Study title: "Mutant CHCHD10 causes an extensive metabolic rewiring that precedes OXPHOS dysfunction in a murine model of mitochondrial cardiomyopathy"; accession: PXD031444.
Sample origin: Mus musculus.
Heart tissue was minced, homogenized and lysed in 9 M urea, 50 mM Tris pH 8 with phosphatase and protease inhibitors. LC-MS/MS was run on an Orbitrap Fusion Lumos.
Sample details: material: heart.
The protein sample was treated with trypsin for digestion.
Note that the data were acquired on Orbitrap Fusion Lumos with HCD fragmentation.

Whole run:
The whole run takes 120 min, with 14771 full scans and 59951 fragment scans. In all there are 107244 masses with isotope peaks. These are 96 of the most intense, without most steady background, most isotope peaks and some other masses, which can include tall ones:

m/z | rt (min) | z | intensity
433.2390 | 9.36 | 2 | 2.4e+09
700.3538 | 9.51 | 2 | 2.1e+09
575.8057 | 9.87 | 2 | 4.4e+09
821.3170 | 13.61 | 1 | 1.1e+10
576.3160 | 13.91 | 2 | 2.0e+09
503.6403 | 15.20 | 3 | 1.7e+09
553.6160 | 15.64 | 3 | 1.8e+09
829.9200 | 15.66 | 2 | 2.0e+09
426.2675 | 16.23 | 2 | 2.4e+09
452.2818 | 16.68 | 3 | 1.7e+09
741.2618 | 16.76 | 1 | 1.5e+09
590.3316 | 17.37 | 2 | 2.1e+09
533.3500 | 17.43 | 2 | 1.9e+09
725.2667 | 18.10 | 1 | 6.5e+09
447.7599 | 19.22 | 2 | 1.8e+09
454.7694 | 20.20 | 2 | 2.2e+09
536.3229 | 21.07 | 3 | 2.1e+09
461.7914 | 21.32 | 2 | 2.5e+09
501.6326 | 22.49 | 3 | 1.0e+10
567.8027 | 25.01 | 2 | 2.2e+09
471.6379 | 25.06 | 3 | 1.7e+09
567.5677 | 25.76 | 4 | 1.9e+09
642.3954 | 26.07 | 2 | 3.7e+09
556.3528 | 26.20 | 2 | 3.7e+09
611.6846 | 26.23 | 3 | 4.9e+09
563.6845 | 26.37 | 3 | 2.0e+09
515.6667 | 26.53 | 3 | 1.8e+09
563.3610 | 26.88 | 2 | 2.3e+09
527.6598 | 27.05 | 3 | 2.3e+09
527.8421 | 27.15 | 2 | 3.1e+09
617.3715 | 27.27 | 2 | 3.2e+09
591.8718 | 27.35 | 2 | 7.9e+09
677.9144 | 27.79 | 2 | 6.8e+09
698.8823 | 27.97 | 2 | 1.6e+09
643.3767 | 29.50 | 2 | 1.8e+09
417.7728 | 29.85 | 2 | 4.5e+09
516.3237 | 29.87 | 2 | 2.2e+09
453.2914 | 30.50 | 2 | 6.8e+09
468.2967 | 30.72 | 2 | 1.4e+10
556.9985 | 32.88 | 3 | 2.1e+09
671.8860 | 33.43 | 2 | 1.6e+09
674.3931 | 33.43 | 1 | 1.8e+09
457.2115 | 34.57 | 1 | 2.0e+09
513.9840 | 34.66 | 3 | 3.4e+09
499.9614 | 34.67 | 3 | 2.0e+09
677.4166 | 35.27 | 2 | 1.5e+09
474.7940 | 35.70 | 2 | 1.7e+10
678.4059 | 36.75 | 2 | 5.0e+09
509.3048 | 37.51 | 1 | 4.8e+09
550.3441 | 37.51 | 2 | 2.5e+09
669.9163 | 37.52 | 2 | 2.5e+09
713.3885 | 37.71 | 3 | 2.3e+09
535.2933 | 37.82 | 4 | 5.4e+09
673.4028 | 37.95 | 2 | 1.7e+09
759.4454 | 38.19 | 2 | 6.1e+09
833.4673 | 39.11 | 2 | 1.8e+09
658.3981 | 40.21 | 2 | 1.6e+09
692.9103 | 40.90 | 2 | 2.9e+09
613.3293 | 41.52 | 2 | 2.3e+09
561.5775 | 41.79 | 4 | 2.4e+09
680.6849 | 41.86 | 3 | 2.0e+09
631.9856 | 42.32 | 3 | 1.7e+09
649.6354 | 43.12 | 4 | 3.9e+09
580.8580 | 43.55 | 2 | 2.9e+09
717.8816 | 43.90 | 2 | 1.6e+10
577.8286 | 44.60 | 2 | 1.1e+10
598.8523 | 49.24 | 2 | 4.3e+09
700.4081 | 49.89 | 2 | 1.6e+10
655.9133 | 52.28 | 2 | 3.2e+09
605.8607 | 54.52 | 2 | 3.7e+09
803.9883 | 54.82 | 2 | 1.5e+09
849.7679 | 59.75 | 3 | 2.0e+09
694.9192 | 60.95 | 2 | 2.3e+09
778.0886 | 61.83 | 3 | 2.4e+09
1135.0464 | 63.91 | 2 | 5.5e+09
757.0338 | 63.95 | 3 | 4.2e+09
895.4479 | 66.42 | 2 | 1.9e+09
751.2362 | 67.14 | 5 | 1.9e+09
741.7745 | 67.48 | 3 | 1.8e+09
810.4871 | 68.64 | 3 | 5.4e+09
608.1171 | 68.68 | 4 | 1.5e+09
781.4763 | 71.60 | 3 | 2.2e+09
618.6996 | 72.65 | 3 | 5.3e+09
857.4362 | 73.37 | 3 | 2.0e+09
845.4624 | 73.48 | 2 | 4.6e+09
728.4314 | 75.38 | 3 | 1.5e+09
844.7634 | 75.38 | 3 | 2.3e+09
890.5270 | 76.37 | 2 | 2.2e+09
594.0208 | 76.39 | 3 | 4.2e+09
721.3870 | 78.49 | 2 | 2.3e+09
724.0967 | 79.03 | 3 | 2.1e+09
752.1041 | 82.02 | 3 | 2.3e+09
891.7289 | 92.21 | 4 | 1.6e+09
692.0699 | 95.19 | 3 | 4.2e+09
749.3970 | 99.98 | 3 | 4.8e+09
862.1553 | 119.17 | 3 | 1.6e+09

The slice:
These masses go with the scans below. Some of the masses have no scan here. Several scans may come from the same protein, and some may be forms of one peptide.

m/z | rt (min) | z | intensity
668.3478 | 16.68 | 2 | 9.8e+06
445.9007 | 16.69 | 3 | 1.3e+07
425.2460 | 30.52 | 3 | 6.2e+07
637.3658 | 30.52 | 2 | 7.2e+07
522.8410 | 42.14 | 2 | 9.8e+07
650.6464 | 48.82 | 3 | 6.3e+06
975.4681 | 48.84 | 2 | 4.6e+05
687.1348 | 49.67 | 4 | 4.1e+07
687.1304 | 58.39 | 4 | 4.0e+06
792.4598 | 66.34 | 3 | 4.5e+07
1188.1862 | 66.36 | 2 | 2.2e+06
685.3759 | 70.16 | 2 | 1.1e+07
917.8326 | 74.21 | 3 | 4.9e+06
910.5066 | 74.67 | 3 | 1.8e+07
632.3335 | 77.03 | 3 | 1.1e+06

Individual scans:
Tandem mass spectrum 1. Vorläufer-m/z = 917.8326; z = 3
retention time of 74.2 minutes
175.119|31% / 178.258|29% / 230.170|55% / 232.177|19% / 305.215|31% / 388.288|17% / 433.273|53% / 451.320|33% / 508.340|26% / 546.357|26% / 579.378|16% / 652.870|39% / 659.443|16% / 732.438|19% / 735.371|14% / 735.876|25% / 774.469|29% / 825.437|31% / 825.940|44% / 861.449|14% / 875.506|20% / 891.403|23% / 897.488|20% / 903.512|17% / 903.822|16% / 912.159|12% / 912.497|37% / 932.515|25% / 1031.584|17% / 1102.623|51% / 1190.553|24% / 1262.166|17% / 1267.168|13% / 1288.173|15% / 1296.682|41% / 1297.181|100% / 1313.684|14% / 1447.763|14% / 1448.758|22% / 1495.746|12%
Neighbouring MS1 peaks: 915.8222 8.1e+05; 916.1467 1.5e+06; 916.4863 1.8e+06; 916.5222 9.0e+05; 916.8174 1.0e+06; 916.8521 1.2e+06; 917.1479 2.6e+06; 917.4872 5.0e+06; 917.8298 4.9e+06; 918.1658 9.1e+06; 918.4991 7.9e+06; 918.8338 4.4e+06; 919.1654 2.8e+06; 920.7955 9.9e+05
Explained peaks: 175.12 is y1; 932.52 is y9; 1031.58 is y10; 1102.62 is y11; 1447.76 is y14; 652.87 is b6^2; 825.44 is b9^2; 912.16 is precursor-17^3; 305.22 is intact tag; 825.94 is b9^2 iso1; 912.50 is precursor-17^3 iso1; 1448.76 is y14 iso1
Leading candidate: (+304.21)-K(+304.21)TESIDVMDAVGSNIVVSTR and a sodium ion in place of a proton (+21.982 Da), position not fixed by the fragments
Conf.: tentative
Competing matches: none
From: NADH-ubiquinone oxidoreductase 75 kDa subunit, mitochondrial (Ndufs1, Q91VD9), if the peptide is right

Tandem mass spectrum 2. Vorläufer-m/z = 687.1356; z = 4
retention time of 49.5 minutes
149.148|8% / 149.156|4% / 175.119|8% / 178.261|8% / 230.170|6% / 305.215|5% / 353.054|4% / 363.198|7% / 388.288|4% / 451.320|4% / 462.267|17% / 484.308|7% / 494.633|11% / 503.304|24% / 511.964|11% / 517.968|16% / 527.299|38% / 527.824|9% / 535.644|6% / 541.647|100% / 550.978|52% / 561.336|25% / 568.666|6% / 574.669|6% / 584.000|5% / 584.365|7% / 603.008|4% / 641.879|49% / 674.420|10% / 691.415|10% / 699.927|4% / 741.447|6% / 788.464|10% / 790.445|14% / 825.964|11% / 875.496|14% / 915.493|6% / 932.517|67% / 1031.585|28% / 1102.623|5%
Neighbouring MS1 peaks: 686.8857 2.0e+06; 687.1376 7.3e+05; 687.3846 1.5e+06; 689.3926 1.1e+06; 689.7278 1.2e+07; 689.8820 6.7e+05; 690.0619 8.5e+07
Explained peaks: 175.12 is y1; 363.20 is y3; 462.27 is y4; 561.34 is y5; 674.42 is y6; 788.46 is y7; 875.50 is y8; 932.52 is y9; 1031.59 is y10; 1102.62 is y11; 484.31 is b3^2; 527.82 is b4^2; 584.37 is b5^2; 641.88 is b6^2; 691.42 is b7^2; 915.49 is y9-17; 305.22 is intact tag
Leading candidate: (+304.21)-K(+304.21)TESIDVM(+15.99)DAVGSNIVVSTR
Conf.: fairly confident
Competing matches: none
From: NADH-ubiquinone oxidoreductase 75 kDa subunit, mitochondrial (Ndufs1, Q91VD9)

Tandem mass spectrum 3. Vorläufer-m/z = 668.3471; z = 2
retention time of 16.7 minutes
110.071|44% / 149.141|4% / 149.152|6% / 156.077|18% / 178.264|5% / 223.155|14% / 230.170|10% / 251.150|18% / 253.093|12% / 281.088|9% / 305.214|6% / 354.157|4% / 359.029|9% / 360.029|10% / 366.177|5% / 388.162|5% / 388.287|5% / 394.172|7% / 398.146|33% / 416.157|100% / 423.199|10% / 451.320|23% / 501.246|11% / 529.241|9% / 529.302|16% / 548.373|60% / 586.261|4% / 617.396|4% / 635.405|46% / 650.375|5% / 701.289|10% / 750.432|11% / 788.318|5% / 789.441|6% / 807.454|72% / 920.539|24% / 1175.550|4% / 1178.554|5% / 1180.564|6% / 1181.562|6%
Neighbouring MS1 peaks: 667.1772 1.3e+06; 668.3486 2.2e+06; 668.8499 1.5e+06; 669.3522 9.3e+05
Explained peaks: 451.32 is y1; 548.37 is y2; 635.41 is y3; 750.43 is y4; 807.45 is y5; 920.54 is y6; 529.30 is y7^2; 416.16 is b3; 529.24 is b4; 586.26 is b5; 701.29 is b6; 788.32 is b7; 617.40 is y3-18; 789.44 is y5-18; 398.15 is b3-18; 388.16 is a3; 501.25 is a4; 223.16 is int. HL-28; 251.15 is int. HL; 253.09 is int. DH; 366.18 is int. DHL; 423.20 is int. DHLG; 110.07 is Imm-H; 305.21 is intact tag
Leading candidate: YDHLGDSPK(+304.21)
Conf.: confident
Competing matches: none
From: NADH-ubiquinone oxidoreductase 75 kDa subunit, mitochondrial (Ndufs1, Q91VD9)

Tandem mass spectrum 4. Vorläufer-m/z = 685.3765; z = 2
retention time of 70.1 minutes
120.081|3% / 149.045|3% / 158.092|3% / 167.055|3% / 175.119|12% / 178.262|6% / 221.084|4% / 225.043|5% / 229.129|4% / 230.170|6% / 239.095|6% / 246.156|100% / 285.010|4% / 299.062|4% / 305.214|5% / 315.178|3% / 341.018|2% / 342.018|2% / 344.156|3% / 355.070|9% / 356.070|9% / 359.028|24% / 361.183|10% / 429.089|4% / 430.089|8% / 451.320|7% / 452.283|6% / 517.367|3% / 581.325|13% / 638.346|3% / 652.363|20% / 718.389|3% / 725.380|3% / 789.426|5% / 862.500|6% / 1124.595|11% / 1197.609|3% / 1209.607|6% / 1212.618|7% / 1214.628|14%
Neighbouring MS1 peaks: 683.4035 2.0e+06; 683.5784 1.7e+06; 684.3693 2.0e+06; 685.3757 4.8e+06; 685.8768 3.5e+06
Explained peaks: 175.12 is y1; 246.16 is y2; 361.18 is y3; 718.39 is y6; 789.43 is y7; 452.28 is b1; 581.33 is b2; 652.36 is b3; 862.50 is b5; 1124.60 is b7; 158.09 is y1-17; 229.13 is y2-17; 344.16 is y3-17; 120.08 is Imm-F; 305.21 is intact tag
Leading candidate: (+304.21)-FEAPLFN(+0.98)AR
Conf.: confident
Competing matches: none
From: NADH-ubiquinone oxidoreductase 75 kDa subunit, mitochondrial (Ndufs1, Q91VD9)

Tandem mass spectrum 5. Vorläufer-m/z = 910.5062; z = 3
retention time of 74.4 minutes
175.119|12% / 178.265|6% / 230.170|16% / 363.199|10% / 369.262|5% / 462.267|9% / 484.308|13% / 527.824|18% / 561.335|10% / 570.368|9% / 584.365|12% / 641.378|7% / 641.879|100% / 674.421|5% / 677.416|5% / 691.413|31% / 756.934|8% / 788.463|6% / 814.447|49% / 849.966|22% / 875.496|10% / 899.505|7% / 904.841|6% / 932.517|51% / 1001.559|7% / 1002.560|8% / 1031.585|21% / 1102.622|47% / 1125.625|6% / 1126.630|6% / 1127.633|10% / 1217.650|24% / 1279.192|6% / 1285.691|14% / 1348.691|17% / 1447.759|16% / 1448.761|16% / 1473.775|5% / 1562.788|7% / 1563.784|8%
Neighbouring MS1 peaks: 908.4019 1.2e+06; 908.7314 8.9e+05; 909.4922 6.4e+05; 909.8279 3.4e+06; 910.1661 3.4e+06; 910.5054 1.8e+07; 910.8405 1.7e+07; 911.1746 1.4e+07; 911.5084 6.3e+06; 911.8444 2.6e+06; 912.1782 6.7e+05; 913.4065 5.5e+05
Against scan 2, the neutral mass is about 16.02 Da lighter. Recurring here: that scan's y4, y5, y6, y7, y8, y9, y10 and y11.
Explained peaks: 175.12 is y1; 363.20 is y3; 462.27 is y4; 561.34 is y5; 674.42 is y6; 788.46 is y7; 875.50 is y8; 932.52 is y9; 1031.59 is y10; 1102.62 is y11; 1217.65 is y12; 1348.69 is y13; 1447.76 is y14; 1562.79 is y15; 369.26 is b1^2; 484.31 is b3^2; 527.82 is b4^2; 584.37 is b5^2; 641.88 is b6^2; 691.41 is b7^2; 756.93 is b8^2; 814.45 is b9^2; 849.97 is b10^2; 899.51 is b11^2; 1125.63 is b16-18^2; 1448.76 is y14 iso1; 1563.78 is y15 iso1
Leading candidate: (+304.21)-K(+304.21)TESIDVMDAVGSNIVVSTR
Conf.: confident
Competing matches: none
From: NADH-ubiquinone oxidoreductase 75 kDa subunit, mitochondrial (Ndufs1, Q91VD9)

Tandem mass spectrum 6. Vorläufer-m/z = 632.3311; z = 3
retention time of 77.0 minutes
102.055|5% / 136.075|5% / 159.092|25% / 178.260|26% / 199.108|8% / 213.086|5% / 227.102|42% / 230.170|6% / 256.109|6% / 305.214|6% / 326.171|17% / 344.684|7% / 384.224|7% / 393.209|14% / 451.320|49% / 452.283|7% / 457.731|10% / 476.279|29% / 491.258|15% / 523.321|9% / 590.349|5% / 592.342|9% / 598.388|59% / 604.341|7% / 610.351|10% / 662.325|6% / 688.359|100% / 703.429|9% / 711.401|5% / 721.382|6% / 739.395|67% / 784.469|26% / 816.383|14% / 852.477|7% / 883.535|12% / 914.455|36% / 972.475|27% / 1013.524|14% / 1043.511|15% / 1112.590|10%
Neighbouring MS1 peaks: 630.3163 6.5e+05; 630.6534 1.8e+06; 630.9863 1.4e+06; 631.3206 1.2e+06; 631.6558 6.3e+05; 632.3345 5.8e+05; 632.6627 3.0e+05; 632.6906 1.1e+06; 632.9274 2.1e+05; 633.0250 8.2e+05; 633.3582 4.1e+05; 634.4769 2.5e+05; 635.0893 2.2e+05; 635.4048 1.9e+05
Explained peaks: 491.26 is y5; 604.34 is y6; 816.38 is y8; 972.48 is y10; 1043.51 is y11; 452.28 is b1; 523.32 is b2; 610.35 is b3; 739.40 is b4; 852.48 is b5; 592.34 is b3-18; 721.38 is b4-18; 711.40 is a4; 102.06 is Imm-E; 305.21 is intact tag
Leading candidate: (+304.21)-FASEIAGVD(-18.01)DLGTTGR
Conf.: tentative
Competing matches: (+304.21)-FASEIAGVDD(-18.01)LGTTGR (tentative)
From: NADH-ubiquinone oxidoreductase 75 kDa subunit, mitochondrial (Ndufs1, Q91VD9)

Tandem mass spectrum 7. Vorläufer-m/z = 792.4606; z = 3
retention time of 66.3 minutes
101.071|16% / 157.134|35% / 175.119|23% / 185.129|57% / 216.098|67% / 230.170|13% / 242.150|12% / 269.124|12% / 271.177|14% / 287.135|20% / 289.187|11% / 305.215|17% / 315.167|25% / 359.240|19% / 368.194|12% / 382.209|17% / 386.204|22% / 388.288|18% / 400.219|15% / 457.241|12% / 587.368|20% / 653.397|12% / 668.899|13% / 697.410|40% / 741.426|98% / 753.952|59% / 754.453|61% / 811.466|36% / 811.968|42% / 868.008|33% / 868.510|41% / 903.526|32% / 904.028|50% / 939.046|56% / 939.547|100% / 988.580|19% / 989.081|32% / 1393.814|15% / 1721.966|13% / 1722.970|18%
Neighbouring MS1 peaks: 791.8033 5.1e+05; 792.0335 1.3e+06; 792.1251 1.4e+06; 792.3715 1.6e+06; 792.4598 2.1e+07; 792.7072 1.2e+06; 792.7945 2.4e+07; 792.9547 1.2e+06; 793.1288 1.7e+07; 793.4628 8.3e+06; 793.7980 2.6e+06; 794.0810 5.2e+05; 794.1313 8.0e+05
Explained peaks: 175.12 is y1; 359.24 is y3; 741.43 is y7; 587.37 is y8^2; 668.90 is y9^2; 1393.81 is y10; 697.41 is y10^2; 753.95 is y11^2; 811.47 is y12^2; 868.01 is y13^2; 903.53 is y14^2; 939.05 is y15^2; 988.58 is y16^2; 185.13 is b2; 400.22 is b4; 754.45 is b8; 271.18 is y2-17; 382.21 is b4-18; 157.13 is a2; 216.10 is int. SQ; 242.15 is int. VAA; 269.12 is int. ASQ-18; 287.14 is int. ASQ; 315.17 is int. SQV; 386.20 is int. ASQV; 653.40 is int. GYK(+304.21); 101.07 is Imm-Q; 305.22 is intact tag; 811.97 is y12^2 iso1; 868.51 is y13^2 iso1; 904.03 is y14^2 iso1; 939.55 is y15^2 iso1; 989.08 is y16^2 iso1
Leading candidate: IASQVAALDLGYK(+304.21)PGVEAIR
Conf.: confident
Competing matches: none
From: NADH-ubiquinone oxidoreductase 75 kDa subunit, mitochondrial (Ndufs1, Q91VD9)

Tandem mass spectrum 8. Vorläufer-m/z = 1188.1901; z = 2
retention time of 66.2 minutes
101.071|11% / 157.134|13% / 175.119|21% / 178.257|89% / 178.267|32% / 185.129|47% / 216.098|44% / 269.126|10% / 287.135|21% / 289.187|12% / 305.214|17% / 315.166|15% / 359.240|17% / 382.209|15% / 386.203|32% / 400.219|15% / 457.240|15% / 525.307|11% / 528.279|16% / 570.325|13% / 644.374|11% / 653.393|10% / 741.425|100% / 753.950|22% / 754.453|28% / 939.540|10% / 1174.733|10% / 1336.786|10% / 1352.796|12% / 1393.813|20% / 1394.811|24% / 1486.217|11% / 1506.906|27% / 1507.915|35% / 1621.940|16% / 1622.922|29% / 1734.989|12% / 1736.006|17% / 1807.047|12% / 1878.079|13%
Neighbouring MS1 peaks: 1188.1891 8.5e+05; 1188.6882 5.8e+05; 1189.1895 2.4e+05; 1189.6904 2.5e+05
The same neutral mass as scan 7, at another charge and at about the same time. Shared peaks include scan 7's b2, b4, b8, y1, y3, y7, y10 and y11^2.
Explained peaks: 175.12 is y1; 359.24 is y3; 644.37 is y6; 741.43 is y7; 1336.79 is y9; 1393.81 is y10; 1506.91 is y11; 753.95 is y11^2; 185.13 is b2; 400.22 is b4; 570.33 is b6; 754.45 is b8; 382.21 is b4-18; 157.13 is a2; 216.10 is int. SQ; 269.13 is int. ASQ-18; 287.14 is int. ASQ; 315.17 is int. SQV; 386.20 is int. ASQV; 653.39 is int. GYK(+304.21); 101.07 is Imm-Q; 305.21 is intact tag; 1394.81 is y10 iso1; 1507.92 is y11 iso1
Leading candidate: IASQVAALDLGYK(+304.21)PGVEAIR
Conf.: confident
Competing matches: none
From: NADH-ubiquinone oxidoreductase 75 kDa subunit, mitochondrial (Ndufs1, Q91VD9)

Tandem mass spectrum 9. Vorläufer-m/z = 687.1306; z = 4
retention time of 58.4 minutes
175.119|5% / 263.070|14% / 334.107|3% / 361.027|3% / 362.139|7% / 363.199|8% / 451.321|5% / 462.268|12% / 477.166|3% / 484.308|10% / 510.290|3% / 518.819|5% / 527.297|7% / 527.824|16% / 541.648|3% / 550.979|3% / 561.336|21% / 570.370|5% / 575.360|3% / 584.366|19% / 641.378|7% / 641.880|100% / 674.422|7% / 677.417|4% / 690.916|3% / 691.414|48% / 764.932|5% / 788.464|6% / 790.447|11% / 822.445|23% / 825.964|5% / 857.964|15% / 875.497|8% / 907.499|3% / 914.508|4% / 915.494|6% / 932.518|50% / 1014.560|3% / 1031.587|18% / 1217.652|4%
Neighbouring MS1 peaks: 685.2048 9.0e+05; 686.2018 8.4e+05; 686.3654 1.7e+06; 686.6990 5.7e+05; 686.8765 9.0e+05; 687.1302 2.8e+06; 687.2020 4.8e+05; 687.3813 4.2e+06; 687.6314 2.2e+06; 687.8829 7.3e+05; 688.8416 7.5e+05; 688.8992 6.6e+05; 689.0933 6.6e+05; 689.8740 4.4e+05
The same precursor as scan 2, but 9 min later. Recurring here: scan 2's y3, y4, y5, y6, y7, y8, y9 and y10.
Explained peaks: 175.12 is y1; 363.20 is y3; 462.27 is y4; 561.34 is y5; 674.42 is y6; 788.46 is y7; 875.50 is y8; 932.52 is y9; 1031.59 is y10; 1217.65 is y12; 484.31 is b3^2; 527.82 is b4^2; 584.37 is b5^2; 641.88 is b6^2; 691.41 is b7^2; 764.93 is b8^2; 822.45 is b9^2; 857.96 is b10^2; 907.50 is b11^2; 914.51 is y9-18; 915.49 is y9-17; 1014.56 is y10-17; 518.82 is b4-18^2; 575.36 is b5-18^2; 263.07 is int. M(+15.99)D; 334.11 is int. M(+15.99)DA; 362.14 is int. DVM(+15.99); 477.17 is int. DVM(+15.99)D
Leading candidate: (+304.21)-K(+304.21)TESIDVM(+15.99)DAVGSNIVVSTR
Conf.: confident
Competing matches: none
From: NADH-ubiquinone oxidoreductase 75 kDa subunit, mitochondrial (Ndufs1, Q91VD9)

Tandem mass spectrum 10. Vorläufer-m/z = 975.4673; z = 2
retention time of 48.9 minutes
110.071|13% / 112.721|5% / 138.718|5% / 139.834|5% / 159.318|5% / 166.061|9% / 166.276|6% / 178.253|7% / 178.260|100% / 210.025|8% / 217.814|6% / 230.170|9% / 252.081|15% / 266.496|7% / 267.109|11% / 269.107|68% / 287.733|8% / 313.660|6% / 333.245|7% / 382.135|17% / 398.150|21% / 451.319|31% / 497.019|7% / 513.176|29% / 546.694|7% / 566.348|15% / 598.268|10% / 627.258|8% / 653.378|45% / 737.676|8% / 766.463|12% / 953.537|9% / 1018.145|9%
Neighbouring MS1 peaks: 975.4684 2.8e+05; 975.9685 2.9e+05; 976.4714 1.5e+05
Explained peaks: 451.32 is y1; 566.35 is y2; 653.38 is y3; 766.46 is y4; 269.11 is b2; 398.15 is b3; 513.18 is b4; 267.11 is int. HE; 382.14 is int. HED; 110.07 is Imm-H
Leading candidate: MHEDINEEWISDK(+304.21)
Conf.: confident
Competing matches: none
From: NADH-ubiquinone oxidoreductase 75 kDa subunit, mitochondrial (Ndufs1, Q91VD9)

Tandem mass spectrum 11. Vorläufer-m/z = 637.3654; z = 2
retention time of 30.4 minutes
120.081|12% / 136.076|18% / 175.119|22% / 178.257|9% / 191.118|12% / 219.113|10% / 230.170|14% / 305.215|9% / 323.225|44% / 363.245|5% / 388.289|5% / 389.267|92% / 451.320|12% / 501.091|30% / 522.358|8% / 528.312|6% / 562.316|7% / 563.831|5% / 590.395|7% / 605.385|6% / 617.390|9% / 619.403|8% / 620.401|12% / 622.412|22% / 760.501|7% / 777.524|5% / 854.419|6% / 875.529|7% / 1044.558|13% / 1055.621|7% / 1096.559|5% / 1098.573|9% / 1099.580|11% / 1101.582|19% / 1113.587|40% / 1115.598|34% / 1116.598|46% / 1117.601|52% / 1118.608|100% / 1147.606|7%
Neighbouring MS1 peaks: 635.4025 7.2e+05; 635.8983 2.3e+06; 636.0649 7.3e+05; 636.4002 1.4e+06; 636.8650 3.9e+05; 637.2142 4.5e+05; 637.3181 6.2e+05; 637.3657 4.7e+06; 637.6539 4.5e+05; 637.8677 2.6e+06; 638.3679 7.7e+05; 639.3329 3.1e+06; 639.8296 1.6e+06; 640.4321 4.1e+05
Explained peaks: 175.12 is y1; 777.52 is y4; 389.27 is y4^2; 1055.62 is y6; 528.31 is y6^2; 563.83 is y7^2; 219.11 is b2; 590.40 is y2-17; 760.50 is y4-17; 875.53 is y5-17; 191.12 is a2; 120.08 is Imm-F; 136.08 is Imm-Y; 305.22 is intact tag
Leading candidate: FAYDGLK(+304.21)R
Conf.: fairly confident
Competing matches: none
From: NADH-ubiquinone oxidoreductase 75 kDa subunit, mitochondrial (Ndufs1, Q91VD9)

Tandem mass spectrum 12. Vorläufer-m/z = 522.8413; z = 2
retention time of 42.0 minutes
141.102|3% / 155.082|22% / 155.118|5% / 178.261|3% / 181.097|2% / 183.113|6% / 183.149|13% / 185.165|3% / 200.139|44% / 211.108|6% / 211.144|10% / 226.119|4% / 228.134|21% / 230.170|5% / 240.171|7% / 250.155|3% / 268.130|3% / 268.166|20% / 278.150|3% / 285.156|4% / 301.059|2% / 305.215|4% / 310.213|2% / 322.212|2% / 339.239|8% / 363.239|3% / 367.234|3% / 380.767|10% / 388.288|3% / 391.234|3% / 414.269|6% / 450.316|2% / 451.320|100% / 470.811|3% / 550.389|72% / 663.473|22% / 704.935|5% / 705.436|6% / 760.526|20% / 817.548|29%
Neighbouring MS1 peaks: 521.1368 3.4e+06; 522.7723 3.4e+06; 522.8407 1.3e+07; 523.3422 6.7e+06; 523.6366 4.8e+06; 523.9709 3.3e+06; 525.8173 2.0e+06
Explained peaks: 451.32 is y1; 550.39 is y2; 663.47 is y3; 760.53 is y4; 380.77 is y4^2; 817.55 is y5; 228.13 is b2; 285.16 is b3; 211.11 is b2-17; 268.13 is b3-17; 200.14 is a2; 155.08 is int. GP; 183.15 is int. PL-28; 211.14 is int. PL; 268.17 is int. IGP; 310.21 is int. PLV; 367.23 is int. GPLV; 305.22 is intact tag
Leading candidate: NIGPLVK(+304.21)
Conf.: confident
Competing matches: none
From: NADH-ubiquinone oxidoreductase 75 kDa subunit, mitochondrial (Ndufs1, Q91VD9)

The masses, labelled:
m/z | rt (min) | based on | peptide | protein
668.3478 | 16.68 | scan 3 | YDHLGDSPK(+304.21) | Ndufs1
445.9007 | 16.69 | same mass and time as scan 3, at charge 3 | YDHLGDSPK(+304.21) | Ndufs1
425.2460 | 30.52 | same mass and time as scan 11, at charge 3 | FAYDGLK(+304.21)R | Ndufs1
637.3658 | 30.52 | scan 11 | FAYDGLK(+304.21)R | Ndufs1
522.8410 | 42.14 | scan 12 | NIGPLVK(+304.21) | Ndufs1
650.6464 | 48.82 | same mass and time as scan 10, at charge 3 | MHEDINEEWISDK(+304.21) | Ndufs1
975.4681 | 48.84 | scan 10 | MHEDINEEWISDK(+304.21) | Ndufs1
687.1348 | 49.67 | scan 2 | (+304.21)-K(+304.21)TESIDVM(+15.99)DAVGSNIVVSTR | Ndufs1
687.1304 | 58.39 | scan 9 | (+304.21)-K(+304.21)TESIDVM(+15.99)DAVGSNIVVSTR | Ndufs1
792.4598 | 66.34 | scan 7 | IASQVAALDLGYK(+304.21)PGVEAIR | Ndufs1
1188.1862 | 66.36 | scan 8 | IASQVAALDLGYK(+304.21)PGVEAIR | Ndufs1
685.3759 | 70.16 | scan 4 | (+304.21)-FEAPLFN(+0.98)AR | Ndufs1
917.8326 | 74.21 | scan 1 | (+304.21)-K(+304.21)TESIDVMDAVGSNIVVSTR, carrying a sodium ion in place of a proton (+21.982 Da) at an undetermined site (only a guess) | Ndufs1, if the peptide is right
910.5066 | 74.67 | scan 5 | (+304.21)-K(+304.21)TESIDVMDAVGSNIVVSTR | Ndufs1
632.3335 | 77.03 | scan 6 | (+304.21)-FASEIAGVD(-18.01)DLGTTGR (site uncertain) | Ndufs1

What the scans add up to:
- Scans 2, 3, 4, 5, 6, 7, 8, 9, 10, 11 and 12: 8 peptides of NADH-ubiquinone oxidoreductase 75 kDa subunit, mitochondrial (Ndufs1, Q91VD9). These scans cover residues 164-170, 185-200, 247-266, 277-289, 292-299, 409-417, 442-450 and 519-538 of its 727 residues. Scan 1 may belong here too.